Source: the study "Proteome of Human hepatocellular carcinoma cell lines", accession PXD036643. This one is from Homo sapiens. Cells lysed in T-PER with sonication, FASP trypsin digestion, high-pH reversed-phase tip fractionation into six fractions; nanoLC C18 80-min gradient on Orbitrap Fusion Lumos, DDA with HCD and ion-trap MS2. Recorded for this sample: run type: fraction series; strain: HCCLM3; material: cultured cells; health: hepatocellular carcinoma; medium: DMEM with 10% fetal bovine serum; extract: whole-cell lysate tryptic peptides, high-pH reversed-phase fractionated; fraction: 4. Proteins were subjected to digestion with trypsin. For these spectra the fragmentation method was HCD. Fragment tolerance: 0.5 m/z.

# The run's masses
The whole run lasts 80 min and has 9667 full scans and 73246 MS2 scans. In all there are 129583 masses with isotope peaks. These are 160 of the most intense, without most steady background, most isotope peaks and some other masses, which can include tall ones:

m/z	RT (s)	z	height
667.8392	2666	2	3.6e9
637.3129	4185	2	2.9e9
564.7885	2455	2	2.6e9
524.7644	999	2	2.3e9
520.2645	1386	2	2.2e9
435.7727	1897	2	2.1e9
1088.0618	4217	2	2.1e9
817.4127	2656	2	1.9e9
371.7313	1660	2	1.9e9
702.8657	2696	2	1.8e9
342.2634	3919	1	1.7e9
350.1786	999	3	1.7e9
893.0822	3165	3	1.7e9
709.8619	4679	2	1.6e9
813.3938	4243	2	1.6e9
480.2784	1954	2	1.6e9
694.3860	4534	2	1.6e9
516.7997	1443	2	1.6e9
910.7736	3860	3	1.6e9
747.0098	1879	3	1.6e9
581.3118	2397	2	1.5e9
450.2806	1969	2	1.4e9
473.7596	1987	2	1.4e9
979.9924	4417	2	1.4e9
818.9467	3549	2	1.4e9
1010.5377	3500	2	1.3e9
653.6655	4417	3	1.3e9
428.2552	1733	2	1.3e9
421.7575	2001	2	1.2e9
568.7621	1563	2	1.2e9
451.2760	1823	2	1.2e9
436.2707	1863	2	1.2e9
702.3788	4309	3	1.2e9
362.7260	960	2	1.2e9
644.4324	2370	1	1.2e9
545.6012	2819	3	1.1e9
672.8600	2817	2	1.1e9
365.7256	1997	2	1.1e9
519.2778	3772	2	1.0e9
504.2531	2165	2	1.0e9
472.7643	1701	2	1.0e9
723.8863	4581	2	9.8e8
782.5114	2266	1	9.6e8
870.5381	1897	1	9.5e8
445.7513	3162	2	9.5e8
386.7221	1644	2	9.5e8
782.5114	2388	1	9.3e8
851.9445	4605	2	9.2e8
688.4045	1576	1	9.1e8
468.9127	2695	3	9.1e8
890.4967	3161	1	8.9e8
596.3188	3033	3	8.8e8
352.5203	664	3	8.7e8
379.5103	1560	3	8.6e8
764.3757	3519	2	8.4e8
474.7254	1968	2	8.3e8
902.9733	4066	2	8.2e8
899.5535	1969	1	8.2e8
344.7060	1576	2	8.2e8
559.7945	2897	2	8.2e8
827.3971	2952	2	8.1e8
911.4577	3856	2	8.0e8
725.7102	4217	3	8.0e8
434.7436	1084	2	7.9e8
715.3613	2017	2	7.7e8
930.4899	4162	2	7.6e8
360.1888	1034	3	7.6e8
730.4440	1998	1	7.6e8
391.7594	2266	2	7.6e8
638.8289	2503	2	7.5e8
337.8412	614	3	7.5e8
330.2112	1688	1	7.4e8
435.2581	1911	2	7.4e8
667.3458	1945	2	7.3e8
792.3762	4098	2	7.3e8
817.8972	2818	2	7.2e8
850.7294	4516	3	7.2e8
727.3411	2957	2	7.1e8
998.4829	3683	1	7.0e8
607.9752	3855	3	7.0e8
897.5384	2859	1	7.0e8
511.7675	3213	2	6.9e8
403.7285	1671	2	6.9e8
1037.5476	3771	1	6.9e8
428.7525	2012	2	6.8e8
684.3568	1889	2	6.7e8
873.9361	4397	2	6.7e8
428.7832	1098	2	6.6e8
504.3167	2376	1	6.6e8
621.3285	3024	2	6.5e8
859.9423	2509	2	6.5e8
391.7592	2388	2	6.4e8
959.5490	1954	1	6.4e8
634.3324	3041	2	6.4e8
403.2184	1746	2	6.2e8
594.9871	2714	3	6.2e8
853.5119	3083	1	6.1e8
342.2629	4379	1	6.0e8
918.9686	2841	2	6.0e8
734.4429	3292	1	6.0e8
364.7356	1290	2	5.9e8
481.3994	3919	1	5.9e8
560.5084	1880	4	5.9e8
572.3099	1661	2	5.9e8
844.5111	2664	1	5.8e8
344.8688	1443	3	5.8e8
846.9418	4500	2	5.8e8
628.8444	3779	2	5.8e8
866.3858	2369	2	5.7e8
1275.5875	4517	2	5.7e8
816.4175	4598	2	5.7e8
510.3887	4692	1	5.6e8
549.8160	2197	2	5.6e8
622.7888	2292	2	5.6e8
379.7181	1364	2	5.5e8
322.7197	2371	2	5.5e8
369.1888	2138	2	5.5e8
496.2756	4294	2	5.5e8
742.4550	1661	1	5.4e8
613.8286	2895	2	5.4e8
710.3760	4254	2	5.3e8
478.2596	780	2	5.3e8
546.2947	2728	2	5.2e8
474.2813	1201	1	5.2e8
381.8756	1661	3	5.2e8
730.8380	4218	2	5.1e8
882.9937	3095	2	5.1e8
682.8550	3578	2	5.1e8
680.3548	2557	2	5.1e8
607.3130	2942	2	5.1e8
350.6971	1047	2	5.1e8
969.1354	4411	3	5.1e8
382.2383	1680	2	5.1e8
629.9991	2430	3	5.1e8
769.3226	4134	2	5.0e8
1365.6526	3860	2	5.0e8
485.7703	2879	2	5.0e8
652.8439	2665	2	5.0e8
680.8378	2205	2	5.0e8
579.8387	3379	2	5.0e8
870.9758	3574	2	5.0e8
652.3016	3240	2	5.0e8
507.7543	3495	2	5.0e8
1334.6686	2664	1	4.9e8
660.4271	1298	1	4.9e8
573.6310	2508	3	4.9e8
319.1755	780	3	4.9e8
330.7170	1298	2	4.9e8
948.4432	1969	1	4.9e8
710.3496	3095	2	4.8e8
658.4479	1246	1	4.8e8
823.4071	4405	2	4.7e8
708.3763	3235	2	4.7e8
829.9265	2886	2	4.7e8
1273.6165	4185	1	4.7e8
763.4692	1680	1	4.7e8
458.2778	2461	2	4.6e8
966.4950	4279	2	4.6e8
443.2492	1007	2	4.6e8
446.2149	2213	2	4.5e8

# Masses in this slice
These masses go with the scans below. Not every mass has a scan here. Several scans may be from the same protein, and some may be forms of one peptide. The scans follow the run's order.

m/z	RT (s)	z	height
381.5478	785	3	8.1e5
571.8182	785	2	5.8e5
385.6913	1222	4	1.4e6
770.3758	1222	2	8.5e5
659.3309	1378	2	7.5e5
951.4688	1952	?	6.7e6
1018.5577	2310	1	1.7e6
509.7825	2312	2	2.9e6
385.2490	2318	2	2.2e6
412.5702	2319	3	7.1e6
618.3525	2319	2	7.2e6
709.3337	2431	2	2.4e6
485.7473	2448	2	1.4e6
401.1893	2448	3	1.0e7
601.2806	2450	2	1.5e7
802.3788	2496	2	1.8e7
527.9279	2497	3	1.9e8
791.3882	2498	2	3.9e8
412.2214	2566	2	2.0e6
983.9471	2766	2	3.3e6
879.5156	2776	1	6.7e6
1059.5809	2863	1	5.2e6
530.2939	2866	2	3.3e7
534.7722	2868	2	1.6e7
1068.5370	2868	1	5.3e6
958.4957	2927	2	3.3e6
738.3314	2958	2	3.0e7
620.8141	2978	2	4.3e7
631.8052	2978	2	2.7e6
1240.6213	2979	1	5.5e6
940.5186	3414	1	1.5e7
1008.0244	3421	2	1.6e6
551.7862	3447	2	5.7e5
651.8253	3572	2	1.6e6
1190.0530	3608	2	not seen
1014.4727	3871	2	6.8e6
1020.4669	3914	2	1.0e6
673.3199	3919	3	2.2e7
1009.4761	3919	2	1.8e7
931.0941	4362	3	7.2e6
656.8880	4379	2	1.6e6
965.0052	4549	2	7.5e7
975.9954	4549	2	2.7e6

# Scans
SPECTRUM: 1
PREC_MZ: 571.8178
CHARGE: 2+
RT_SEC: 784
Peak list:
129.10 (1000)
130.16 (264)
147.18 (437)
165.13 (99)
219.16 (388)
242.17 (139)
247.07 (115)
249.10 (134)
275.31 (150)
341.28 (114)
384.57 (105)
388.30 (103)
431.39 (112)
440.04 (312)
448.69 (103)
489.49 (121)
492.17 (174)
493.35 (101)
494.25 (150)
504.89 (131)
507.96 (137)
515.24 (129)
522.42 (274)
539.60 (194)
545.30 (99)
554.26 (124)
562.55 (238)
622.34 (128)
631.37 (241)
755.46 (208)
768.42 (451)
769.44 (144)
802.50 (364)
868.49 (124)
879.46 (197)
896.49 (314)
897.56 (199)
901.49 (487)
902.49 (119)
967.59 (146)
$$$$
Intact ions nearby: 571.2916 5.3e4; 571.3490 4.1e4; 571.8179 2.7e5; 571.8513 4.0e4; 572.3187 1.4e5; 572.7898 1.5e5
First choice: VFQHNELKK (99%)
From: Abnormal spindle-like microcephaly-associated protein (ASPM, Q8IZT6)
Fragment ions: {"129.10": "y_1-H2O", "147.18": "y_1", "219.16": "a_2", "247.07": "b_2", "275.31": "y_2", "388.30": "y_3", "448.69": "y_7^2+", "494.25": "b_4-H2O", "522.42": "y_8^2+", "631.37": "y_5", "755.46": "b_6", "768.42": "y_6", "769.44": "y_6 13C", "868.49": "b_7", "879.46": "y_7-NH3", "896.49": "y_7", "897.56": "y_7 13C"}

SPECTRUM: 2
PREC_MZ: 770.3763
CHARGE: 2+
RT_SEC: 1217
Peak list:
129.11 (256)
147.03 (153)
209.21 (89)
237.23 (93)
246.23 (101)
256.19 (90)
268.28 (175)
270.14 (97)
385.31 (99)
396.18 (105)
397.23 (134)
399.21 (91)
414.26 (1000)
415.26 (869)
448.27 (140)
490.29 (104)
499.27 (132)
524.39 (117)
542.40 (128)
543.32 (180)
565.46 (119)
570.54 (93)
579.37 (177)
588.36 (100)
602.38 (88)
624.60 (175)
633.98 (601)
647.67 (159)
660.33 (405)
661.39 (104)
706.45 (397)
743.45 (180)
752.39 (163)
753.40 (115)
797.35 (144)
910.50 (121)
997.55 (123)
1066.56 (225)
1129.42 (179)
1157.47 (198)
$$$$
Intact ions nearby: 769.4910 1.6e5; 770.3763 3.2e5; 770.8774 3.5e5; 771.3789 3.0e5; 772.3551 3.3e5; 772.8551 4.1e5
First choice: GFSRPDHLSC[Carbamidomethyl]HVK (99%)
From: Vascular endothelial zinc finger 1 (VEZF1, Q14119)
Fragment ions: {"129.11": "y_1-H2O", "147.03": "y_1", "246.23": "y_2", "399.21": "b_7^2+", "448.27": "b_4", "499.27": "b_9^2+", "543.32": "y_4", "579.37": "b_10^2+", "660.33": "b_6", "661.39": "b_6 13C", "743.45": "y_6", "797.35": "b_7", "910.50": "b_8", "997.55": "b_9", "1157.47": "b_10"}

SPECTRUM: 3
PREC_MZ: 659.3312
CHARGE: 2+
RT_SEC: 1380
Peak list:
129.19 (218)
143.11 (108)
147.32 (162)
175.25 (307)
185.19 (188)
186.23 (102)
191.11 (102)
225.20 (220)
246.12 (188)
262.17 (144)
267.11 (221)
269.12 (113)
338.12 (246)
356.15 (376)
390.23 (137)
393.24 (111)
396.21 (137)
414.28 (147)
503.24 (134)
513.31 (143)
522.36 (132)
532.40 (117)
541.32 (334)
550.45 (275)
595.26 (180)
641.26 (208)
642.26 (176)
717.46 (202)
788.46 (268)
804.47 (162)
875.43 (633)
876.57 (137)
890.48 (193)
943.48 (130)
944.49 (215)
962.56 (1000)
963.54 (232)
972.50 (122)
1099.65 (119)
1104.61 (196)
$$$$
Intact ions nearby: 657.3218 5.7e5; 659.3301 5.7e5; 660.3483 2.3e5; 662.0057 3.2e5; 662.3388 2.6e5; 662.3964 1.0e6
First choice: SMHSSATLIQSR (99%)
From: Abnormal spindle-like microcephaly-associated protein (ASPM, Q8IZT6)
Fragment ions: {"175.25": "y_1", "191.11": "a_2", "262.17": "y_2", "338.12": "b_3-H2O", "356.15": "b_3", "390.23": "y_3", "503.24": "y_4", "541.32": "y_10-H2O^2+", "550.45": "y_10^2+", "717.46": "y_6", "788.46": "y_7", "875.43": "y_8", "876.57": "y_8 13C", "944.49": "y_9-H2O", "962.56": "y_9", "963.54": "y_9 13C", "1099.65": "y_10"}

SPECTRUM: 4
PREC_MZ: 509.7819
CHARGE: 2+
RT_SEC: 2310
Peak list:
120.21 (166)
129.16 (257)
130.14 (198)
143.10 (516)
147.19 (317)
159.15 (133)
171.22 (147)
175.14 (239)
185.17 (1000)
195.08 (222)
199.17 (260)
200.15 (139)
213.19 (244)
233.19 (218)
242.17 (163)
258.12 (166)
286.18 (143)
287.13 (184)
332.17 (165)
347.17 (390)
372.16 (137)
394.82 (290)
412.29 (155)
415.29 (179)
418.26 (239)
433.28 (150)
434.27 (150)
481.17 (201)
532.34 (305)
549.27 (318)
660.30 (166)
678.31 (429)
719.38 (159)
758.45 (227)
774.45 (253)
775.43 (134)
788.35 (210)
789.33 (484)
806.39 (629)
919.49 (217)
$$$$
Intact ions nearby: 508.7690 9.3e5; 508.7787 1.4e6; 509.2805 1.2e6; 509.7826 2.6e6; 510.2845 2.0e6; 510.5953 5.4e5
First choice: VLQEMASLK (99%)
From: Putative ATP-dependent RNA helicase DHX57 (DHX57, Q6P158)
Fragment ions: {"129.16": "y_1-H2O", "147.19": "y_1", "185.17": "a_2", "195.08": "b_2-H2O", "213.19": "b_2", "242.17": "y_2-H2O", "347.17": "y_3", "418.26": "y_4", "549.27": "y_5", "660.30": "y_6-H2O", "678.31": "y_6", "788.35": "y_7-H2O", "789.33": "y_7-NH3", "806.39": "y_7", "919.49": "y_8"}

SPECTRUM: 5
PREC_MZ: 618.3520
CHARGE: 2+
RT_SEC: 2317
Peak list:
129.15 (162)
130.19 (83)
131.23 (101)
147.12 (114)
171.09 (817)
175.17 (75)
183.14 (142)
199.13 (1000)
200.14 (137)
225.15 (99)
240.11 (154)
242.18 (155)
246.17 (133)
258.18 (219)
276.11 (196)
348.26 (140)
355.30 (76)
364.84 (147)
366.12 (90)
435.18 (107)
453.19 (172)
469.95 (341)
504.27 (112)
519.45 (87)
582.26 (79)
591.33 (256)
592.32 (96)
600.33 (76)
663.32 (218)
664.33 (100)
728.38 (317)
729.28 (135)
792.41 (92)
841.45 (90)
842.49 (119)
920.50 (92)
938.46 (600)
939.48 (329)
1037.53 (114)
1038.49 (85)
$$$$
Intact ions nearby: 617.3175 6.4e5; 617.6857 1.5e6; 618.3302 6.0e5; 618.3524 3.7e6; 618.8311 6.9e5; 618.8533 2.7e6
First choice: VVVPLHSLDEK (99%)
From: ATP-dependent clpX-like chaperone, mitochondrial (CLPX, O76031)
Fragment ions: {"129.15": "y_1-H2O", "147.12": "y_1", "171.09": "a_2", "199.13": "b_2", "258.18": "y_2-H2O", "276.11": "y_2", "364.84": "y_6^2+", "469.95": "y_8^2+", "504.27": "y_4", "519.45": "y_9^2+", "591.33": "y_5", "592.32": "y_5 13C", "728.38": "y_6", "729.28": "y_6 13C", "841.45": "y_7", "920.50": "y_8-H2O", "938.46": "y_8", "939.48": "y_8 13C", "1037.53": "y_9", "1038.49": "y_9 13C"}

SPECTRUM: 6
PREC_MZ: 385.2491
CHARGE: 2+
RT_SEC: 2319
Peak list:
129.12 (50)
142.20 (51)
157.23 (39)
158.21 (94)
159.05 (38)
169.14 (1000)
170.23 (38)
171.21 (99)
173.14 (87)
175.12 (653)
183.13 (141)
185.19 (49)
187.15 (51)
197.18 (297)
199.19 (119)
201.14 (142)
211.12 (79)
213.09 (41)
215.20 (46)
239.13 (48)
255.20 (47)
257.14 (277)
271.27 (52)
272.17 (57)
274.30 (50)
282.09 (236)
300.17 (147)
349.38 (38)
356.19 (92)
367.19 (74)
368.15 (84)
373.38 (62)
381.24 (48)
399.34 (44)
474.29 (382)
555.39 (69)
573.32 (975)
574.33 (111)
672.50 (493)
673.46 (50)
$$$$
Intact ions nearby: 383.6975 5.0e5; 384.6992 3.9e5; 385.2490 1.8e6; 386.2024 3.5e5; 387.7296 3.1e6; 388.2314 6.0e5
First choice: PVVTVVR (75%); PVVSIVR (25%)
From: Protein HTATIP2 (HTATIP2, Q9BUP3), if the peptide is right
Fragment ions for the first candidate: {"169.14": "a_2", "175.12": "y_1", "197.18": "b_2", "257.14": "y_2-NH3", "274.30": "y_2", "356.19": "y_3-NH3", "373.38": "y_3", "474.29": "y_4", "555.39": "y_5-H2O", "573.32": "y_5", "574.33": "y_5 13C", "672.50": "y_6", "673.46": "y_6 13C"}

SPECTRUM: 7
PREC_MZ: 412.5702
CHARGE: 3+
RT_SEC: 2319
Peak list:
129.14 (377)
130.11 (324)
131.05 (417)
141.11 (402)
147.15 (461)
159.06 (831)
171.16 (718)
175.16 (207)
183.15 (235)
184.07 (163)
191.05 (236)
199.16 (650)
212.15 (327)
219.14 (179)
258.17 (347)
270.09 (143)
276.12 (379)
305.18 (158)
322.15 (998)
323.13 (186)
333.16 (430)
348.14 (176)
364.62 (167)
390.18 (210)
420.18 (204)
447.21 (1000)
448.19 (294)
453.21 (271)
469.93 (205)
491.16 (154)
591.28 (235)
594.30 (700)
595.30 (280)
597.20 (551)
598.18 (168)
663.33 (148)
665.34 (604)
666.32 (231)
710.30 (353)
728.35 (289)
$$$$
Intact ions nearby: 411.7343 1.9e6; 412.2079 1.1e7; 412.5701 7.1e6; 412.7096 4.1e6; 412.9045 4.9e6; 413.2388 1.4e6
The same neutral mass as scan 5, at another charge and at about the same time. Recurring here: scan 5's b_2, y_1, y_2, y_5, y_6, y_6^2+ and y_8^2+.
First choice: VVVPLHSLDEK (99%)
From: ATP-dependent clpX-like chaperone, mitochondrial (CLPX, O76031)
Fragment ions: {"129.14": "y_1-H2O", "147.15": "y_1", "171.16": "a_2", "199.16": "b_2", "276.12": "y_2", "364.62": "y_6^2+", "469.93": "y_8^2+", "591.28": "y_5", "728.35": "y_6"}

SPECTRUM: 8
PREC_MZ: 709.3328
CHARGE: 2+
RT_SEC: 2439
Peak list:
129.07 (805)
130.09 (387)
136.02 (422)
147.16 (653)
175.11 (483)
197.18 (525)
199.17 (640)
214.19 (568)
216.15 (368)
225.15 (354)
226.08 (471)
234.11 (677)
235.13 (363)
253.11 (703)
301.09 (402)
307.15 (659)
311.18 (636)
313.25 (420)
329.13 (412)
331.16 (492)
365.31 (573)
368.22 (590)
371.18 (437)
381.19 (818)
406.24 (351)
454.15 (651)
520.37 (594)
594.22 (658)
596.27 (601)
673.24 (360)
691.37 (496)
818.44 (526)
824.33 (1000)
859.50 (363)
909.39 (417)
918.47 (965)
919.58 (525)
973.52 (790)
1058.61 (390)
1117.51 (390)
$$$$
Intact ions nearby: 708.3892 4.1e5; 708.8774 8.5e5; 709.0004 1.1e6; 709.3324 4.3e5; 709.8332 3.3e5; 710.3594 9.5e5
First choice: LIDHDPC[Carbamidomethyl]LFC[Carbamidomethyl]K (99%)
From: Abnormal spindle-like microcephaly-associated protein (ASPM, Q8IZT6)
Fragment ions: {"129.07": "y_1-H2O", "147.16": "y_1", "199.17": "a_2", "307.15": "y_2", "454.15": "y_3", "594.22": "b_5", "596.27": "y_9^2+", "691.37": "b_6", "824.33": "y_6"}

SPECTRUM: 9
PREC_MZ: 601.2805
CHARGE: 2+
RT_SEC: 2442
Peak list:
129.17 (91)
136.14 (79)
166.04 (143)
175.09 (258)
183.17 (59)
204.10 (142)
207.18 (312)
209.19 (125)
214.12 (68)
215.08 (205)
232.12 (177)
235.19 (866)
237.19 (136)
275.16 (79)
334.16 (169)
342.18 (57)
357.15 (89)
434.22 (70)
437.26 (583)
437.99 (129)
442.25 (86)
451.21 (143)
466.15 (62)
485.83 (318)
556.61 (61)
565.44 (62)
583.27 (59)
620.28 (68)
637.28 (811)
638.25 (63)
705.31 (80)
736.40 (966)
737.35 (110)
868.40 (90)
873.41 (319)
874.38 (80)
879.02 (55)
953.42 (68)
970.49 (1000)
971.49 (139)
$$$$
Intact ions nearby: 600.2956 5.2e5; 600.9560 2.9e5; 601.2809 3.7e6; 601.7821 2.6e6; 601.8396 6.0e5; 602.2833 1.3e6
First choice: AC[Carbamidomethyl]PHVWFER (99%)
From: Glycerol-3-phosphate acyltransferase 4 (GPAT4, Q86UL3) (or a close relative)
Fragment ions: {"175.09": "y_1", "204.10": "a_2", "214.12": "b_2-H2O", "215.08": "b_2-NH3", "232.12": "b_2", "434.22": "y_3-NH3", "437.26": "y_6^2+", "451.21": "y_3", "466.15": "b_4", "485.83": "y_7^2+", "565.44": "b_5", "620.28": "y_4-NH3", "637.28": "y_4", "638.25": "y_4 13C", "736.40": "y_5", "737.35": "y_5 13C", "873.41": "y_6", "874.38": "y_6 13C", "953.42": "y_7-NH3", "970.49": "y_7", "971.49": "y_7 13C"}

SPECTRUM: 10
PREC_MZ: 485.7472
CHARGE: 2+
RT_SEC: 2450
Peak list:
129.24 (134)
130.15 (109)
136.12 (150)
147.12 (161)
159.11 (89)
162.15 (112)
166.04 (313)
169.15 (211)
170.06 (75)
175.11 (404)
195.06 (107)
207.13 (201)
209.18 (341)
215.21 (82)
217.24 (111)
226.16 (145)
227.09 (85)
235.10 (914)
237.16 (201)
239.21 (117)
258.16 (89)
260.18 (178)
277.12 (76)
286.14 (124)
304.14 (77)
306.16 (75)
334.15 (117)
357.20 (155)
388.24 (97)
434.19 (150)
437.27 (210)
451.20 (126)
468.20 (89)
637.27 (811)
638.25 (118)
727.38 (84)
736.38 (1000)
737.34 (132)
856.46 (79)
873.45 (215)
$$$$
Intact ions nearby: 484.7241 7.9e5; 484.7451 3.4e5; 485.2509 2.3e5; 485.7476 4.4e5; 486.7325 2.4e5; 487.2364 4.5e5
Compared with scan 9, this peptide measures about 231.07 Da lighter. Recurring here: scan 9's y_1, y_3, y_4, y_5, y_6 and y_6^2+. Shifted by that mass: that scan's b_4 to 235.10 (b_2 here), b_5 to 334.15 (b_3 here).
First choice: PHVWFER (99%)
From: Glycerol-3-phosphate acyltransferase 4 (GPAT4, Q86UL3) (or a close relative)
Fragment ions: {"159.11": "imm W", "175.11": "y_1", "207.13": "a_2", "235.10": "b_2", "286.14": "y_2-H2O", "304.14": "y_2", "306.16": "a_3", "334.15": "b_3", "434.19": "y_3-NH3", "437.27": "y_6^2+", "451.20": "y_3", "637.27": "y_4", "638.25": "y_4 13C", "736.38": "y_5", "737.34": "y_5 13C", "856.46": "y_6-NH3", "873.45": "y_6"}

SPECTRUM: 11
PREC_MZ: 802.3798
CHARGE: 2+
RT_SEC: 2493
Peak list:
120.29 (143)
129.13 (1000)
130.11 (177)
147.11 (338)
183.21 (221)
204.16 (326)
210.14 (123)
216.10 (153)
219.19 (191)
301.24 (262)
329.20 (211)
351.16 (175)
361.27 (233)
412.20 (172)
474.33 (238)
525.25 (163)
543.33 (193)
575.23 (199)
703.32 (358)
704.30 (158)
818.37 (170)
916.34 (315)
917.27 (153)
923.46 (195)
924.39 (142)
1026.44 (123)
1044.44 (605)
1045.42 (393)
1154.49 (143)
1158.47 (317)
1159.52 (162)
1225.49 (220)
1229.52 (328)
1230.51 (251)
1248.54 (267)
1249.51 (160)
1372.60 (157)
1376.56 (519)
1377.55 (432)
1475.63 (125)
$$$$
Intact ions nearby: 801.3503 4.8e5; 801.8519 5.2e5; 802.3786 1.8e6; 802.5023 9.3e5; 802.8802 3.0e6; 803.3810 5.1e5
First choice: KVFANPEDC[Carbamidomethyl]VAFGK + a sodium ion in place of a proton (+21.982 Da) (site open) (90%)
From: Microsomal glutathione S-transferase 1 (MGST1, P10620)
Fragment ions: {"129.13": "y_1-H2O", "147.11": "y_1", "204.16": "y_2", "210.14": "b_2-H2O", "351.16": "y_3", "474.33": "y_8^2+", "543.33": "b_5-NH3", "818.37": "y_7", "923.46": "b_8", "924.39": "b_8 13C", "1026.44": "y_9-H2O", "1044.44": "y_9", "1045.42": "y_9 13C", "1154.49": "a_10", "1158.47": "y_10", "1159.52": "y_10 13C", "1229.52": "y_11", "1230.51": "y_11 13C", "1372.60": "a_12", "1376.56": "y_12", "1377.55": "y_12 13C", "1475.63": "y_13"}

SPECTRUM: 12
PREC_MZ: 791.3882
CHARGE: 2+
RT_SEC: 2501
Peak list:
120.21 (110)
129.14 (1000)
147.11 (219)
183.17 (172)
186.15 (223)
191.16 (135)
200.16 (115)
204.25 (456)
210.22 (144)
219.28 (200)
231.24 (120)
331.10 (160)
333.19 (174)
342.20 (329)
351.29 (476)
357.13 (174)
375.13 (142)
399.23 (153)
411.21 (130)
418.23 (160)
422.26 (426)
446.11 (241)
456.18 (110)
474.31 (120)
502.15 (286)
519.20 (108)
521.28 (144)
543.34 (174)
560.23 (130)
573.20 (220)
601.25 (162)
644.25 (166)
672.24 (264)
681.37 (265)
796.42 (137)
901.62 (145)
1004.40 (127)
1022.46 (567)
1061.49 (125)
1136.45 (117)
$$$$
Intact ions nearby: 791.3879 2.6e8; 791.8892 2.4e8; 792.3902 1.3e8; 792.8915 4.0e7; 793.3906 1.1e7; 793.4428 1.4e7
Relative to scan 11, this peptide measures about 21.98 Da lighter. Recurring here: that scan's y_1, y_2 and y_3. Shifted by that mass: that scan's y_7 to 796.42, y_9 to 1022.46, y_10 to 1136.45.
First choice: KVFANPEDC[Carbamidomethyl]VAFGK (99%)
From: Microsomal glutathione S-transferase 1 (MGST1, P10620)
Fragment ions: {"120.21": "imm F", "129.14": "y_1-H2O", "147.11": "y_1", "186.15": "y_2-H2O", "200.16": "a_2", "204.25": "y_2", "210.22": "b_2-H2O", "333.19": "y_3-H2O", "351.29": "y_3", "375.13": "b_3", "418.23": "a_4", "422.26": "y_4", "521.28": "y_5", "543.34": "b_5-NH3", "681.37": "y_6", "796.42": "y_7", "1022.46": "y_9", "1061.49": "b_9", "1136.45": "y_10"}

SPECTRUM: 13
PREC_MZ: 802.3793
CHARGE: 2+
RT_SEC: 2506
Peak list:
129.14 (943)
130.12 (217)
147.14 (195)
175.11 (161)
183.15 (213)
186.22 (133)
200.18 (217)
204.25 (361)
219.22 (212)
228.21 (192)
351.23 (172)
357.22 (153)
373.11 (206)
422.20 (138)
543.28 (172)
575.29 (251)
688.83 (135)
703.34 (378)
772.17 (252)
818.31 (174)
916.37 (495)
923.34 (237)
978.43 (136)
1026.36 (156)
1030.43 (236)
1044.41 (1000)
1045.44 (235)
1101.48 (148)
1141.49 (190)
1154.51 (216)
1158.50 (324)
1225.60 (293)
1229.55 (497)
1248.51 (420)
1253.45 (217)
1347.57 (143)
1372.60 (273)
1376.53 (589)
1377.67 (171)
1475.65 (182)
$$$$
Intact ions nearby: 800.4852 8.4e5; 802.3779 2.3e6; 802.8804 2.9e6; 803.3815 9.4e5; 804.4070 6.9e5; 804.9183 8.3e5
The same precursor as scan 11 and at about the same time. Recurring here: scan 11's y_2, y_3, y_7, y_9, y_10, y_11, y_12 and y_13.
First choice: KVFANPEDC[Carbamidomethyl]VAFGK and a sodium ion in place of a proton (+21.982 Da), position not fixed by the fragments (90%)
From: Microsomal glutathione S-transferase 1 (MGST1, P10620)
Fragment ions: {"129.14": "y_1-H2O", "147.14": "y_1", "186.22": "y_2-H2O", "200.18": "a_2", "204.25": "y_2", "228.21": "b_2", "351.23": "y_3", "357.22": "b_3-H2O", "422.20": "y_4", "543.28": "b_5-NH3", "688.83": "y_12^2+", "818.31": "y_7", "923.34": "b_8", "1026.36": "y_9-H2O", "1044.41": "y_9", "1045.44": "y_9 13C", "1141.49": "y_10-NH3", "1154.51": "a_10", "1158.50": "y_10", "1225.60": "a_11", "1229.55": "y_11", "1253.45": "b_11", "1372.60": "a_12", "1376.53": "y_12", "1377.67": "y_12 13C", "1475.65": "y_13"}

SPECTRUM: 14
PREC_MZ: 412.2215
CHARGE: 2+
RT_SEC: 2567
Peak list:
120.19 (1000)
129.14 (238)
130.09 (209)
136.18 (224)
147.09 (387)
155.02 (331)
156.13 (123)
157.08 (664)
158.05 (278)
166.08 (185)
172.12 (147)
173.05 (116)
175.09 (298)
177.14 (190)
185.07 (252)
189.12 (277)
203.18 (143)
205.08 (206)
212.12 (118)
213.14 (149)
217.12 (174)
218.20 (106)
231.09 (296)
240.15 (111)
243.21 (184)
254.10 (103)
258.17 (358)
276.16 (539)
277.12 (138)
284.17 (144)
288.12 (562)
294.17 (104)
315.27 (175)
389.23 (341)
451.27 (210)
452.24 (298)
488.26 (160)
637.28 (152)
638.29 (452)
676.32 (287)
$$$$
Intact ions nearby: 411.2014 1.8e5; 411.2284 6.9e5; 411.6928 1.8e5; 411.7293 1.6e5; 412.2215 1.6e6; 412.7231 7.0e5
First choice: FGMVLEK (95%)
From: Exportin-2 (CSE1L, P55060)
Fragment ions: {"129.14": "y_1-H2O", "147.09": "y_1", "177.14": "a_2", "205.08": "b_2", "258.17": "y_2-H2O", "276.16": "y_2", "389.23": "y_3", "488.26": "y_4", "676.32": "y_6"}

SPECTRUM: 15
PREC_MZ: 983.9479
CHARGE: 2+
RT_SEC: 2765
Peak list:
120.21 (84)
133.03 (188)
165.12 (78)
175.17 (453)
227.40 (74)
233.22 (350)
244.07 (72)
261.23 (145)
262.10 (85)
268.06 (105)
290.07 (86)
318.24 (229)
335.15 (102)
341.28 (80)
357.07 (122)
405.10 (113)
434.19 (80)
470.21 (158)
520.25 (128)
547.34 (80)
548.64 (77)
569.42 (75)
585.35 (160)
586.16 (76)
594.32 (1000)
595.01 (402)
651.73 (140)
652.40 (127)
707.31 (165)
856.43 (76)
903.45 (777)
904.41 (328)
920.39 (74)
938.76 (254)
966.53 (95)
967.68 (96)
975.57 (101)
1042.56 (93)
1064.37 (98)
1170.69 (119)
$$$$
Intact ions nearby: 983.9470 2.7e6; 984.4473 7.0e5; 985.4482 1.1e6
First choice: LFC[Carbamidomethyl]EDDQRPVC[Carbamidomethyl]LVC[Carbamidomethyl]R (99%)
From: E3 ubiquitin-protein ligase TRIM4 (TRIM4, Q9C037)
Fragment ions: {"120.21": "imm F", "175.17": "y_1", "233.22": "a_2", "244.07": "b_2-NH3", "261.23": "b_2", "335.15": "y_2", "434.19": "y_3", "547.34": "y_4", "594.32": "y_9^2+", "651.73": "y_10^2+", "707.31": "y_5", "903.45": "y_7", "904.41": "y_7 13C", "1042.56": "y_8-NH3", "1064.37": "b_8"}

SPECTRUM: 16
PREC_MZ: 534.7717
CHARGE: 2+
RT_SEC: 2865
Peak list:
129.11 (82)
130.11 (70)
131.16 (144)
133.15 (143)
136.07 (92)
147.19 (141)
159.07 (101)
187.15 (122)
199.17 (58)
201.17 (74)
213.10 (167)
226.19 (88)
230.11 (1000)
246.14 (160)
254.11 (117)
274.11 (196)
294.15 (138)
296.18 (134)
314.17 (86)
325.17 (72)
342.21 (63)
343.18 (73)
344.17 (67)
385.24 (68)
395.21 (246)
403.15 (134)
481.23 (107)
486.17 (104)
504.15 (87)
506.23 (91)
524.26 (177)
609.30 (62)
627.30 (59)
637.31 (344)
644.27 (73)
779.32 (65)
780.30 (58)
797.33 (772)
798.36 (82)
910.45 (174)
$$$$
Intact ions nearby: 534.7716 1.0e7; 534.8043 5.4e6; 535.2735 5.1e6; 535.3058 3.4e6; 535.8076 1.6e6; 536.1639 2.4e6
First choice: GTIC[Carbamidomethyl]LETFK (99%)
From: Eukaryotic peptide chain release factor GTP-binding subunit ERF3A (GSPT1, P15170) (or a close relative)
Fragment ions: {"129.11": "y_1-H2O", "131.16": "a_2", "147.19": "y_1", "159.07": "b_2", "254.11": "b_3-H2O", "294.15": "y_2", "395.21": "y_3", "506.23": "y_4-H2O or y_8^2+", "524.26": "y_4", "637.31": "y_5", "779.32": "y_6-H2O", "797.33": "y_6", "798.36": "y_6 13C", "910.45": "y_7"}

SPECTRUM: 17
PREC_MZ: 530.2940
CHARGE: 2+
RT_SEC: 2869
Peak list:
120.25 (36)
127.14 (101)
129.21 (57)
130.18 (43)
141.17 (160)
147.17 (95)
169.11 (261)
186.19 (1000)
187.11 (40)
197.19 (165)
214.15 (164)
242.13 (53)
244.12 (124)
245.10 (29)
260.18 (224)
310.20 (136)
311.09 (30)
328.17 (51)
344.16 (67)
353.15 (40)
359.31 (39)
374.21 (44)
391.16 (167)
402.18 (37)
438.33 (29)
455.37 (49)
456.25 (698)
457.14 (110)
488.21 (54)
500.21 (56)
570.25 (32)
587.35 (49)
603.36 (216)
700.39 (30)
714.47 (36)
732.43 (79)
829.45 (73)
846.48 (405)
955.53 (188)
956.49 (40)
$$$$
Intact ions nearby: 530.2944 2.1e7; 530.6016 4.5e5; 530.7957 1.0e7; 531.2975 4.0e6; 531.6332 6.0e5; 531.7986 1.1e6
First choice: NVNEFPVLK (99%)
From: Exportin-2 (CSE1L, P55060)
Fragment ions: {"129.21": "y_1-H2O", "147.17": "y_1", "186.19": "a_2", "197.19": "b_2-NH3", "214.15": "b_2", "242.13": "y_2-H2O", "260.18": "y_2", "310.20": "b_3-H2O", "328.17": "b_3", "359.31": "y_3", "438.33": "y_4-H2O", "456.25": "y_4", "587.35": "b_5-NH3", "603.36": "y_5", "714.47": "y_6-H2O", "732.43": "y_6", "829.45": "y_7-NH3", "846.48": "y_7"}

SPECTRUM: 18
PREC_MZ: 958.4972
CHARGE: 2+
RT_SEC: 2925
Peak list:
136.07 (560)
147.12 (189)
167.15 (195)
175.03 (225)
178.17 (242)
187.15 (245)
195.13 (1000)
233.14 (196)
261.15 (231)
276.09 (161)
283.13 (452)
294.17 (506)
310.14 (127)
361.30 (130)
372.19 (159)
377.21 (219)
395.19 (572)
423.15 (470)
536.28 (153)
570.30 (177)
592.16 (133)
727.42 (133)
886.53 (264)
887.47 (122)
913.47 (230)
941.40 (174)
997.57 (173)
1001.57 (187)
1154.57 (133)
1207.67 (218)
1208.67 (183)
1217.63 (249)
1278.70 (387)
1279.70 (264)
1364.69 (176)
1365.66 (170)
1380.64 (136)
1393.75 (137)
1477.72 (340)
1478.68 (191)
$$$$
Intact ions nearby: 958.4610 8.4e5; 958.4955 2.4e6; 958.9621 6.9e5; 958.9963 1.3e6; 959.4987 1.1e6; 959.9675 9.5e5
First choice: no peptide assigned

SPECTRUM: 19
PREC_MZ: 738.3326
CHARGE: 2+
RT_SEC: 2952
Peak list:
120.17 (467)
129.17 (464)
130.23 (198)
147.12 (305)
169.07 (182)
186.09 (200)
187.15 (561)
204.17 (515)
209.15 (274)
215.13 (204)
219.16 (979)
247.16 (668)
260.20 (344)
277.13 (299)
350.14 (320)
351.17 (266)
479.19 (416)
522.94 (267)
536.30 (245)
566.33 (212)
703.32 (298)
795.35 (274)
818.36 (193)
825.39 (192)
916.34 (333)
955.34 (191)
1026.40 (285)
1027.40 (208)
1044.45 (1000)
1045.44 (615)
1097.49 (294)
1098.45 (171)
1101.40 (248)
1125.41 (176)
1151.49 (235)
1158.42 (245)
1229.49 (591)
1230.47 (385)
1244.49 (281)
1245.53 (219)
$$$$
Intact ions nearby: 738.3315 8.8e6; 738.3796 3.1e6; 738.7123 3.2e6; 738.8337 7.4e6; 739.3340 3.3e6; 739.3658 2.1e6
Relative to scan 13, the neutral mass is about 128.09 Da lighter. The peaks in common include scan 13's y_1, y_2, y_3, y_9, y_10 and y_11. Moved by the same mass: scan 13's b_8 to 795.35 (b_7 here), b_11 to 1125.41 (b_10 here).
First choice: VFANPEDC[Carbamidomethyl]VAFGK with a sodium ion in place of a proton (+21.982 Da); the site is not settled (90%)
From: Microsomal glutathione S-transferase 1 (MGST1, P10620)
Fragment ions: {"120.17": "imm F", "129.17": "y_1-H2O", "147.12": "y_1", "186.09": "y_2-H2O", "187.15": "y_2-NH3", "204.17": "y_2", "219.16": "a_2", "247.16": "b_2", "351.17": "y_3", "522.94": "y_9^2+", "795.35": "b_7", "955.34": "b_8", "1026.40": "y_9-H2O or a_9", "1044.45": "y_9", "1045.44": "y_9 13C", "1097.49": "a_10", "1125.41": "b_10", "1158.42": "y_10", "1229.49": "y_11", "1230.47": "y_11 13C"}

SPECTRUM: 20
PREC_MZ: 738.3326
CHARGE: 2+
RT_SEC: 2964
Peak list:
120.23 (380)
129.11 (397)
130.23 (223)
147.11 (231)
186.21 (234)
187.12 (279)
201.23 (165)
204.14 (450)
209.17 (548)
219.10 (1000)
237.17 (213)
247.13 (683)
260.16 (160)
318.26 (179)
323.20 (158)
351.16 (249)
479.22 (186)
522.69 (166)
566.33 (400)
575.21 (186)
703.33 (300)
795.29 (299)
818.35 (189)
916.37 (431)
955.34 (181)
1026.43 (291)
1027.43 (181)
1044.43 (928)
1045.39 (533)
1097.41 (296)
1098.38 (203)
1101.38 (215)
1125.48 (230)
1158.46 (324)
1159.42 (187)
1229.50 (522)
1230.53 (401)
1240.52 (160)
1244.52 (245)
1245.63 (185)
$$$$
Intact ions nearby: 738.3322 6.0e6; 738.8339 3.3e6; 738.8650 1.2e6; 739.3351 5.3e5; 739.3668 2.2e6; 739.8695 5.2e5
Same precursor as scan 19 and at about the same time. Shared peaks include that scan's b_10, y_1, y_2, y_3, y_9, y_9^2+, y_10 and y_11.
First choice: VFANPEDC[Carbamidomethyl]VAFGK plus a sodium ion in place of a proton (+21.982 Da), site not determined (90%)
From: Microsomal glutathione S-transferase 1 (MGST1, P10620)
Fragment ions: {"120.23": "imm F", "129.11": "y_1-H2O", "147.11": "y_1", "187.12": "y_2-NH3", "204.14": "y_2", "219.10": "a_2", "247.13": "b_2", "318.26": "b_3", "351.16": "y_3", "522.69": "y_9^2+", "795.29": "b_7", "955.34": "b_8", "1026.43": "y_9-H2O or a_9", "1044.43": "y_9", "1045.39": "y_9 13C", "1097.41": "a_10", "1125.48": "b_10", "1158.46": "y_10", "1159.42": "y_10 13C", "1229.50": "y_11", "1230.53": "y_11 13C", "1244.52": "a_11"}

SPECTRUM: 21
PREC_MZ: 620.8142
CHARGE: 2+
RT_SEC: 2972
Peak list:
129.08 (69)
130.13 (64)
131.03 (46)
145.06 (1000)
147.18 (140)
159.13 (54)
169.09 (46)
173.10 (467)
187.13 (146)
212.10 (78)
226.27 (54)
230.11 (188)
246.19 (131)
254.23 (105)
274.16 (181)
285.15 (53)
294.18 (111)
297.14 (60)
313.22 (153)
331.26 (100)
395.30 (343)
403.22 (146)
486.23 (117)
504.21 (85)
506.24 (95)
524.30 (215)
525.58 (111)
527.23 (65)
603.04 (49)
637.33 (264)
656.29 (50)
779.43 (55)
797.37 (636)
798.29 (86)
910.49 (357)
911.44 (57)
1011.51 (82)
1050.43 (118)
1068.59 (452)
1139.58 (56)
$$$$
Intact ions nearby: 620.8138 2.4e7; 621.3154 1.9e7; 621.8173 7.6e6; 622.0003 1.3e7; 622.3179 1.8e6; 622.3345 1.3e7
Relative to scan 16, this peptide measures about 172.09 Da heavier. Recurring here: scan 16's y_1, y_2, y_3, y_4, y_5, y_6 and y_7. Moved by the same mass: scan 16's b_2 to 331.26 (b_4 here).
First choice: TAGTIC[Carbamidomethyl]LETFK (99%)
From: Eukaryotic peptide chain release factor GTP-binding subunit ERF3A (GSPT1, P15170) (or a close relative)
Fragment ions: {"129.08": "y_1-H2O", "145.06": "a_2", "147.18": "y_1", "173.10": "b_2", "212.10": "b_3-H2O", "230.11": "b_3", "294.18": "y_2", "313.22": "b_4-H2O", "331.26": "b_4", "395.30": "y_3", "506.24": "y_4-H2O or y_8^2+", "524.30": "y_4", "637.33": "y_5", "779.43": "y_6-H2O", "797.37": "y_6", "798.29": "y_6 13C", "910.49": "y_7", "911.44": "y_7 13C", "1011.51": "y_8", "1068.59": "y_9", "1139.58": "y_10"}

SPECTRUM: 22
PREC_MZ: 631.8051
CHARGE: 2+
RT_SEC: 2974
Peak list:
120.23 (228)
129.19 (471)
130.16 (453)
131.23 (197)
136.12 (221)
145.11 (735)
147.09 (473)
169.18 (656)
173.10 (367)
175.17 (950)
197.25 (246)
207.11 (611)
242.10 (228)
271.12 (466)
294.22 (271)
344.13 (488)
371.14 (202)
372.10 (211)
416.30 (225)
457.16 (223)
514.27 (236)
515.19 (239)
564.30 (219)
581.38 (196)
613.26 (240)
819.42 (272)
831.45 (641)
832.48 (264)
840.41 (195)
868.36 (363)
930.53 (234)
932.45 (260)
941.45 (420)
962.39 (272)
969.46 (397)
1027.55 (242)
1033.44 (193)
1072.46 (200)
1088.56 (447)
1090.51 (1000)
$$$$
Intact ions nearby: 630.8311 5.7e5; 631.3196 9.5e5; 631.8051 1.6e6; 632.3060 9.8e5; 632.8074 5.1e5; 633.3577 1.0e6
Relative to scan 21, this peptide measures about 21.98 Da heavier. Shared peaks include scan 21's b_2, y_1 and y_2. Moved by the same mass: scan 21's y_6 to 819.42, y_7 to 932.45, y_8 to 1033.44, y_9 to 1090.51.
First choice: TAGTIC[Carbamidomethyl]LETFK, carrying a sodium ion in place of a proton (+21.982 Da) at an undetermined site (90%)
From: Eukaryotic peptide chain release factor GTP-binding subunit ERF3A (GSPT1, P15170) (or a close relative)
Fragment ions: {"120.23": "imm F", "129.19": "y_1-H2O", "145.11": "a_2", "147.09": "y_1", "173.10": "b_2", "294.22": "y_2", "416.30": "a_5", "581.38": "y_10^2+", "819.42": "y_6", "840.41": "a_8", "868.36": "b_8", "932.45": "y_7", "969.46": "b_9", "1033.44": "y_8", "1072.46": "y_9-H2O", "1090.51": "y_9"}

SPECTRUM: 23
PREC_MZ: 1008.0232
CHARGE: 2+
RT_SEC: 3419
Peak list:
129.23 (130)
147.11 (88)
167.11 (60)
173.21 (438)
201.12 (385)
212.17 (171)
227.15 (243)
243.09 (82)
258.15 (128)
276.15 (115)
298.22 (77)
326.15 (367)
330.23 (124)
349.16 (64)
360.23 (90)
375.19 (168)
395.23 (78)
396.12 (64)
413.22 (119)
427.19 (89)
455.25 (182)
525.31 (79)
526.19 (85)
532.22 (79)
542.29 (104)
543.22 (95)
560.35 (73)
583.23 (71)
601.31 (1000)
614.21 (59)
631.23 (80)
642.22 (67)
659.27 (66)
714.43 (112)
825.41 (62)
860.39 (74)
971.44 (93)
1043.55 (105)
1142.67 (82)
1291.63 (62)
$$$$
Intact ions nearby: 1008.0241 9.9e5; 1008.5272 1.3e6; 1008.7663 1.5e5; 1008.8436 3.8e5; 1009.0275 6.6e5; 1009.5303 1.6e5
First choice: TVIPNNSFVSNQIPEVEK (99%)
From: Putative ATP-dependent RNA helicase DHX57 (DHX57, Q6P158)
Fragment ions: {"129.23": "y_1-H2O", "147.11": "y_1", "173.21": "a_2", "201.12": "b_2", "258.15": "y_2-H2O", "276.15": "y_2", "375.19": "y_3", "525.31": "b_5", "583.23": "y_5-H2O", "601.31": "y_5", "714.43": "y_6", "825.41": "y_7-NH3", "1043.55": "y_9", "1142.67": "y_10"}

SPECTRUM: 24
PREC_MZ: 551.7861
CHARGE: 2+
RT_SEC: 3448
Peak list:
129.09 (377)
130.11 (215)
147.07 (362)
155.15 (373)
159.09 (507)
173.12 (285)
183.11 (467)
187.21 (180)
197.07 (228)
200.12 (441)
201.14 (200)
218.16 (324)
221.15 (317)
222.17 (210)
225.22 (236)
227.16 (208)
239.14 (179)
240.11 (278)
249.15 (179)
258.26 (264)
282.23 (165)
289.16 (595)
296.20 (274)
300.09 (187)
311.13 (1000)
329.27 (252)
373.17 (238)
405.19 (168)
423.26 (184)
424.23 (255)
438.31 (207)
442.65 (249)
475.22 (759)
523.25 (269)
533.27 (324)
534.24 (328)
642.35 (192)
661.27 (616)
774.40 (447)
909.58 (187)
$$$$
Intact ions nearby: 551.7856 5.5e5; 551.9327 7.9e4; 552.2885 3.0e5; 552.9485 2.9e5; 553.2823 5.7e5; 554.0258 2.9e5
First choice: EAQLWWAAK (99%)
From: Cilia- and flagella-associated protein 298 (CFAP298, P57076)
Fragment ions: {"129.09": "y_1-H2O", "147.07": "y_1", "159.09": "imm W", "173.12": "a_2", "183.11": "b_2-H2O", "200.12": "y_2-H2O", "218.16": "y_2", "289.16": "y_3", "311.13": "b_3-H2O", "329.27": "b_3", "424.23": "b_4-H2O", "475.22": "y_4", "661.27": "y_5", "774.40": "y_6"}

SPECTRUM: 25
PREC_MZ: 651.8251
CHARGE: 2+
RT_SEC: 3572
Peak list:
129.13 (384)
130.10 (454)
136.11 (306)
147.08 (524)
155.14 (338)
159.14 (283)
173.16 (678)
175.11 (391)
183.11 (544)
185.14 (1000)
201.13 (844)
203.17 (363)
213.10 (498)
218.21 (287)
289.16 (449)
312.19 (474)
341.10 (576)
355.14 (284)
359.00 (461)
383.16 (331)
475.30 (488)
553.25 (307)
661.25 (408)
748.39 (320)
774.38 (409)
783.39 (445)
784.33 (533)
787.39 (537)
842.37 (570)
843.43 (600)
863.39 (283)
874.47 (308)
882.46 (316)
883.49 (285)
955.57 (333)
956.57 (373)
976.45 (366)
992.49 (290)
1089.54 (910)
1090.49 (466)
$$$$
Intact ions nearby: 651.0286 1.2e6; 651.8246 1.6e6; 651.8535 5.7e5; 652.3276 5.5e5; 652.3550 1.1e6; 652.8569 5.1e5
Against scan 24, this peptide measures about 200.08 Da heavier. Shared peaks include that scan's y_1, y_2, y_3, y_4, y_5 and y_6.
First choice: EAEAQLWWAAK (99%)
From: Cilia- and flagella-associated protein 298 (CFAP298, P57076)
Fragment ions: {"129.13": "y_1-H2O", "147.08": "y_1", "159.14": "imm W", "173.16": "a_2", "183.11": "b_2-H2O", "201.13": "b_2", "218.21": "y_2", "289.16": "y_3", "312.19": "b_3-H2O", "383.16": "b_4-H2O", "475.30": "y_4", "661.25": "y_5", "774.38": "y_6"}

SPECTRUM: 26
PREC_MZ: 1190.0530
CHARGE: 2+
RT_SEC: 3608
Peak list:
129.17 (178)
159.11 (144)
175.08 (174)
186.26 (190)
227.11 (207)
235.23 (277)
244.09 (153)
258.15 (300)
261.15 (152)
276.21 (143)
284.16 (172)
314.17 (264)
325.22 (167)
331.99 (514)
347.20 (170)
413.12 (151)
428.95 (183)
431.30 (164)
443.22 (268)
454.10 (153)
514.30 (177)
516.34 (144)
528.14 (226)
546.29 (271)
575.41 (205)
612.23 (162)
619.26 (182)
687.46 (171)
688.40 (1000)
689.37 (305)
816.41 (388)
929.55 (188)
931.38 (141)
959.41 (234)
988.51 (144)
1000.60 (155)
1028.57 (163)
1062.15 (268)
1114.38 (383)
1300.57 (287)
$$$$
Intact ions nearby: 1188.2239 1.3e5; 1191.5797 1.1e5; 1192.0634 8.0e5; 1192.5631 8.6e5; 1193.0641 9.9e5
First choice: DSEVDFEQQWNALKPNTNSR picked at isotope +1 (99%)
From: Serine/threonine-protein kinase LMTK2 (LMTK2, Q8IWU2)
Fragment ions: {"159.11": "imm W", "175.08": "y_1 or a_2", "244.09": "y_2-H2O", "314.17": "b_3-H2O", "331.99": "b_3", "413.12": "b_4-H2O", "431.30": "b_4", "528.14": "b_5-H2O", "546.29": "b_5", "688.40": "y_6", "689.37": "y_6 13C", "816.41": "y_7", "929.55": "y_8", "1000.60": "y_9", "1114.38": "y_10", "1300.57": "y_11"}

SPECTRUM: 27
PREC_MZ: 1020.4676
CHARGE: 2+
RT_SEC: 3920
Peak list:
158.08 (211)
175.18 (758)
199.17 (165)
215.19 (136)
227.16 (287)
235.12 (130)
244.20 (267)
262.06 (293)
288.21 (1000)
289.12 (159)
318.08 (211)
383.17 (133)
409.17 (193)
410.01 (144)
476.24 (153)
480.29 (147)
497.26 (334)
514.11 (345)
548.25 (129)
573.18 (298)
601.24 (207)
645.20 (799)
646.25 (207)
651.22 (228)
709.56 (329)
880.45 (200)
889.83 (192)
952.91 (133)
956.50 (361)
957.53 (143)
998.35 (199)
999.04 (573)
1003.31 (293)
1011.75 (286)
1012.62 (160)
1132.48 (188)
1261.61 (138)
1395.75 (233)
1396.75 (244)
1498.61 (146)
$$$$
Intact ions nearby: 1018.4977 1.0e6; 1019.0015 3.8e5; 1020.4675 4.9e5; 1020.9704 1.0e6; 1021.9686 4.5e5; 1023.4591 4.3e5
First choice: TC[Carbamidomethyl]FVDC[Carbamidomethyl]LIEQTHPEIR, carrying a sodium ion in place of a proton (+21.982 Da) at an undetermined site (90%)
From: 116 kDa U5 small nuclear ribonucleoprotein component (EFTUD2, Q15029)
Fragment ions: {"158.08": "y_1-NH3", "175.18": "y_1", "244.20": "b_2-H2O", "262.06": "b_2", "288.21": "y_2", "409.17": "b_3", "480.29": "a_4", "497.26": "y_4-NH3", "514.11": "y_4", "645.20": "b_5", "646.25": "b_5 13C", "651.22": "y_5", "880.45": "y_7", "889.83": "y_14^2+", "1011.75": "p-H2O^2+", "1132.48": "a_9", "1395.75": "y_11", "1396.75": "y_11 13C", "1498.61": "a_12"}

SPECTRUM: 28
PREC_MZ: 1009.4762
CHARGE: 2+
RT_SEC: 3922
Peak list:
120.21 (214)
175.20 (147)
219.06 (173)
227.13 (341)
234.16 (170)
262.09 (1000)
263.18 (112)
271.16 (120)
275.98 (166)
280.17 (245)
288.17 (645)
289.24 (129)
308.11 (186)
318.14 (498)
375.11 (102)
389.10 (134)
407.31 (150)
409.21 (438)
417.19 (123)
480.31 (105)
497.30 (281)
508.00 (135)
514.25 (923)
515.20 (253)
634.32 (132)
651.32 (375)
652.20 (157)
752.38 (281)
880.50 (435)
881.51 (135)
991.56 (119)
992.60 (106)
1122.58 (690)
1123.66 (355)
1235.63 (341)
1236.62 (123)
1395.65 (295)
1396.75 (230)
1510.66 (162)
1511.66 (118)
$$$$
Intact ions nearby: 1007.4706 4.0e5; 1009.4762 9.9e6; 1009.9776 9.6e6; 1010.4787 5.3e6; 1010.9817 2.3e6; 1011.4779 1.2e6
Compared with scan 27, the neutral mass is about 21.98 Da lighter. Shared peaks include scan 27's b_2, b_3, y_1, y_2, y_4, y_5, y_7 and y_11.
First choice: TC[Carbamidomethyl]FVDC[Carbamidomethyl]LIEQTHPEIR (99%)
From: 116 kDa U5 small nuclear ribonucleoprotein component (EFTUD2, Q15029)
Fragment ions: {"120.21": "imm F", "175.20": "y_1", "234.16": "a_2", "262.09": "b_2", "271.16": "y_2-NH3", "288.17": "y_2", "409.21": "b_3", "417.19": "y_3", "480.31": "a_4", "497.30": "y_4-NH3", "514.25": "y_4", "515.20": "y_4 13C", "634.32": "y_5-NH3", "651.32": "y_5", "652.20": "y_5 13C", "752.38": "y_6", "880.50": "y_7", "881.51": "y_7 13C", "991.56": "y_8-H2O or b_8-H2O", "1122.58": "y_9", "1123.66": "y_9 13C", "1235.63": "y_10", "1236.62": "y_10 13C", "1395.65": "y_11", "1396.75": "y_11 13C", "1510.66": "y_12", "1511.66": "y_12 13C"}

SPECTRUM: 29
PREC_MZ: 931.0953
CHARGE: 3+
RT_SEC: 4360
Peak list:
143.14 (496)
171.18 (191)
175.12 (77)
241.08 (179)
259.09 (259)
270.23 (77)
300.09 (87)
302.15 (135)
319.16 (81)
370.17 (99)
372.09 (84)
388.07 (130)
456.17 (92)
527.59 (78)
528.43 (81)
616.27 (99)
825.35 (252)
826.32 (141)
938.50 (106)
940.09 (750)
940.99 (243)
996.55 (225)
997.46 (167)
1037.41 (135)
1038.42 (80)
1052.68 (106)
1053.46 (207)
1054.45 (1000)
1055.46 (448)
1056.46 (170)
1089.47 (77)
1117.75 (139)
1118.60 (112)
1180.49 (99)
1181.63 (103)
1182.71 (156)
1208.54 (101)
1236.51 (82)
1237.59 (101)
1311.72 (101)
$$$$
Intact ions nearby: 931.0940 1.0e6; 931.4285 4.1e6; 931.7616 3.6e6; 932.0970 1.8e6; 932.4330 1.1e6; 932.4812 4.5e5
First choice: no confident match

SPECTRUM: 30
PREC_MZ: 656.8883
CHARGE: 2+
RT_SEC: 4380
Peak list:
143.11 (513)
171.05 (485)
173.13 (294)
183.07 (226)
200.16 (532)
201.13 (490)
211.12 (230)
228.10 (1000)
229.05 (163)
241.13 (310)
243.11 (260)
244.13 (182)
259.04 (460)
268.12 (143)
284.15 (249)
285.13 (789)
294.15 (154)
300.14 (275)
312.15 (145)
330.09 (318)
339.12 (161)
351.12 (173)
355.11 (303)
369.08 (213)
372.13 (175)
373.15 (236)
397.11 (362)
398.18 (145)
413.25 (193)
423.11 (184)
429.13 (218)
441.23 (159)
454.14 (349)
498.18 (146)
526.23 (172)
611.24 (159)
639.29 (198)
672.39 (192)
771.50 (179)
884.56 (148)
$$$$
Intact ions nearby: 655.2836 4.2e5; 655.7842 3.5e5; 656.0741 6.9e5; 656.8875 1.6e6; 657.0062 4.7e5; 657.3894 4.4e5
First choice: AEEVLVAVELLK (99%)
From: Charged multivesicular body protein 7 (CHMP7, Q8WUX9)
Fragment ions: {"173.13": "a_2", "183.07": "b_2-H2O", "243.11": "y_2-NH3", "312.15": "b_3-H2O", "330.09": "b_3", "373.15": "y_3", "429.13": "b_4", "672.39": "y_6", "771.50": "y_7", "884.56": "y_8"}

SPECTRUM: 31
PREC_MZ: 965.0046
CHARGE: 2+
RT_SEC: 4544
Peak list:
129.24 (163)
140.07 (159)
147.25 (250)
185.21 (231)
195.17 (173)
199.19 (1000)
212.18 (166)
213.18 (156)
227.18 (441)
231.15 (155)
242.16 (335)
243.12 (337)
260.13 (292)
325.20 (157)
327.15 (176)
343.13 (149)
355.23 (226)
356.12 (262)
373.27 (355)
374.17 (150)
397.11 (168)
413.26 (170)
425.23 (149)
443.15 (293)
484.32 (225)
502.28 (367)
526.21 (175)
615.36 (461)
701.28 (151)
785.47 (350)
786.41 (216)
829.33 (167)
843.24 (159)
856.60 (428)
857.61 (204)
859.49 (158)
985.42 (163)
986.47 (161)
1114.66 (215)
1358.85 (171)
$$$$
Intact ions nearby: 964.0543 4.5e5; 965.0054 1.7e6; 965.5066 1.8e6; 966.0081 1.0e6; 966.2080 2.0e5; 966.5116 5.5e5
First choice: LLQTDDEEEAGLLELLK (99%)
From: Exportin-2 (CSE1L, P55060)
Fragment ions: {"147.25": "y_1", "199.19": "a_2", "227.18": "b_2", "242.16": "y_2-H2O", "243.12": "y_2-NH3", "260.13": "y_2", "327.15": "a_3", "355.23": "b_3", "373.27": "y_3", "484.32": "y_4-H2O or y_9-H2O^2+", "502.28": "y_4", "615.36": "y_5", "785.47": "y_7", "786.41": "y_7 13C", "856.60": "y_8", "857.61": "y_8 13C", "1114.66": "y_10", "1358.85": "y_12"}

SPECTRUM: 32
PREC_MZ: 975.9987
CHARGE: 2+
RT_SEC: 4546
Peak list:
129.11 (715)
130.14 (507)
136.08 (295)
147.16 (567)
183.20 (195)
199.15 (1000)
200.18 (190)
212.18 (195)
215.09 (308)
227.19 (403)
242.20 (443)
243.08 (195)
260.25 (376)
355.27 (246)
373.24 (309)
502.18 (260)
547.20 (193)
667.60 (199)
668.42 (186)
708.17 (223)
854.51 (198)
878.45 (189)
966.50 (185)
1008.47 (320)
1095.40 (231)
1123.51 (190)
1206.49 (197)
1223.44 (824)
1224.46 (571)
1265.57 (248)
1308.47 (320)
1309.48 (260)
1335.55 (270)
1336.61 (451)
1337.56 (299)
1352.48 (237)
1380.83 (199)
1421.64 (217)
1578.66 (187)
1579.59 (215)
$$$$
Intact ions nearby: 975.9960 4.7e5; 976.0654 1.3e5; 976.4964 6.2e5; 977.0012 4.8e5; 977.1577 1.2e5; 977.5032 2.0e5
Relative to scan 31, the neutral mass is about 21.99 Da heavier. Recurring here: that scan's b_2, b_3, y_1, y_2, y_3 and y_4. Shifted by that mass: that scan's y_12 to 1380.83.
First choice: LLQTDDEEEAGLLELLK, carrying a sodium ion in place of a proton (+21.982 Da) at an undetermined site (90%)
From: Exportin-2 (CSE1L, P55060)
Fragment ions: {"129.11": "y_1-H2O", "147.16": "y_1", "199.15": "a_2", "227.19": "b_2", "242.20": "y_2-H2O", "260.25": "y_2", "355.27": "b_3", "373.24": "y_3", "502.18": "y_4", "1095.40": "b_9", "1206.49": "b_11-NH3", "1223.44": "b_11", "1224.46": "b_11 13C", "1265.57": "y_11", "1336.61": "b_12", "1337.56": "b_12 13C", "1380.83": "y_12", "1421.64": "a_13", "1578.66": "b_14", "1579.59": "y_14-NH3"}

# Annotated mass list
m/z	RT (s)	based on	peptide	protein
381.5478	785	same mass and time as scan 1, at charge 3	VFQHNELKK	ASPM
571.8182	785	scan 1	VFQHNELKK	ASPM
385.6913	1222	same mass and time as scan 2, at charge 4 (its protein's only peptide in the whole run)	GFSRPDHLSC[Carbamidomethyl]HVK	VEZF1 (rests on one peptide)
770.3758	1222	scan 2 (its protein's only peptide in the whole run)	GFSRPDHLSC[Carbamidomethyl]HVK	VEZF1 (rests on one peptide)
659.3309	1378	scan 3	SMHSSATLIQSR	ASPM
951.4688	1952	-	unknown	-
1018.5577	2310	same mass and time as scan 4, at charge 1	VLQEMASLK	DHX57
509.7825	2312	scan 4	VLQEMASLK	DHX57
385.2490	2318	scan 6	PVVTVVR (uncertain)	HTATIP2, if the peptide is right
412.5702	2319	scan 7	VVVPLHSLDEK	CLPX
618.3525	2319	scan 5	VVVPLHSLDEK	CLPX
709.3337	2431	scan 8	LIDHDPC[Carbamidomethyl]LFC[Carbamidomethyl]K	ASPM
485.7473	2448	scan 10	PHVWFER	GPAT4 (or a close relative)
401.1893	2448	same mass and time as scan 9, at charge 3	AC[Carbamidomethyl]PHVWFER	GPAT4 (or a close relative)
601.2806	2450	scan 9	AC[Carbamidomethyl]PHVWFER	GPAT4 (or a close relative)
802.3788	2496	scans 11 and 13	KVFANPEDC[Carbamidomethyl]VAFGK and a sodium ion in place of a proton (+21.982 Da), position not fixed by the fragments	MGST1
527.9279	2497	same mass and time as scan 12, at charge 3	KVFANPEDC[Carbamidomethyl]VAFGK	MGST1
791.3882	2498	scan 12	KVFANPEDC[Carbamidomethyl]VAFGK	MGST1
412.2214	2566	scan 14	FGMVLEK	CSE1L
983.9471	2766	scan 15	LFC[Carbamidomethyl]EDDQRPVC[Carbamidomethyl]LVC[Carbamidomethyl]R	TRIM4
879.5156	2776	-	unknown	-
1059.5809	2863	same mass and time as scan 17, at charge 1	NVNEFPVLK	CSE1L
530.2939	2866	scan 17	NVNEFPVLK	CSE1L
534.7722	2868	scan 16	GTIC[Carbamidomethyl]LETFK	GSPT1 (or a close relative)
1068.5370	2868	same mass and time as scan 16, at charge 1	GTIC[Carbamidomethyl]LETFK	GSPT1 (or a close relative)
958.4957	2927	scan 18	unknown	-
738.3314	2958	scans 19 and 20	VFANPEDC[Carbamidomethyl]VAFGK + a sodium ion in place of a proton (+21.982 Da) (site open)	MGST1
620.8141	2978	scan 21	TAGTIC[Carbamidomethyl]LETFK	GSPT1 (or a close relative)
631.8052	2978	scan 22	TAGTIC[Carbamidomethyl]LETFK plus a sodium ion in place of a proton (+21.982 Da), site not determined	GSPT1 (or a close relative)
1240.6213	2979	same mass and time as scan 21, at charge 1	TAGTIC[Carbamidomethyl]LETFK	GSPT1 (or a close relative)
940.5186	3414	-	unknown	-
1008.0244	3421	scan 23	TVIPNNSFVSNQIPEVEK	DHX57
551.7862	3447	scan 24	EAQLWWAAK	CFAP298
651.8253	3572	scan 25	EAEAQLWWAAK	CFAP298
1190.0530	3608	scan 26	DSEVDFEQQWNALKPNTNSR picked at isotope +1	LMTK2
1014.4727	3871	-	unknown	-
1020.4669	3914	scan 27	TC[Carbamidomethyl]FVDC[Carbamidomethyl]LIEQTHPEIR and a sodium ion in place of a proton (+21.982 Da), position not fixed by the fragments	EFTUD2
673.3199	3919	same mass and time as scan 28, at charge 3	TC[Carbamidomethyl]FVDC[Carbamidomethyl]LIEQTHPEIR	EFTUD2
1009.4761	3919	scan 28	TC[Carbamidomethyl]FVDC[Carbamidomethyl]LIEQTHPEIR	EFTUD2
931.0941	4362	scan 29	unknown	-
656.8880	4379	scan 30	AEEVLVAVELLK	CHMP7
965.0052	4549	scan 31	LLQTDDEEEAGLLELLK	CSE1L
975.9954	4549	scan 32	LLQTDDEEEAGLLELLK + a sodium ion in place of a proton (+21.982 Da) (site open)	CSE1L

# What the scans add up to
- Scans 1, 3 and 8: 3 peptides of Abnormal spindle-like microcephaly-associated protein (ASPM, Q8IZT6). These scans cover residues 905-915, 2406-2417 and 2596-2604 of its 3477 residues.
- Scans 4 and 23: 2 peptides of Putative ATP-dependent RNA helicase DHX57 (DHX57, Q6P158). These scans cover residues 456-473 and 1155-1163 of its 1386 residues.
- Scans 9 and 10: 2 peptides of Glycerol-3-phosphate acyltransferase 4 (GPAT4, Q86UL3). These scans cover residues 284-292 of its 456 residues. Each could also come from a close relative.
- Scans 11, 12, 13, 19 and 20: 2 peptides of Microsomal glutathione S-transferase 1 (MGST1, P10620). These scans cover residues 42-55 of its 155 residues.
- Scans 14, 17, 31 and 32: 3 peptides of Exportin-2 (CSE1L, P55060). These scans cover residues 252-268, 473-481 and 818-824 of its 971 residues.
- Scans 16, 21 and 22: 2 peptides of Eukaryotic peptide chain release factor GTP-binding subunit ERF3A (GSPT1, P15170). These scans cover residues 459-469 of its 499 residues. Each could also come from a close relative.
- Scans 24 and 25: 2 peptides of Cilia- and flagella-associated protein 298 (CFAP298, P57076). These scans cover residues 186-196 of its 290 residues.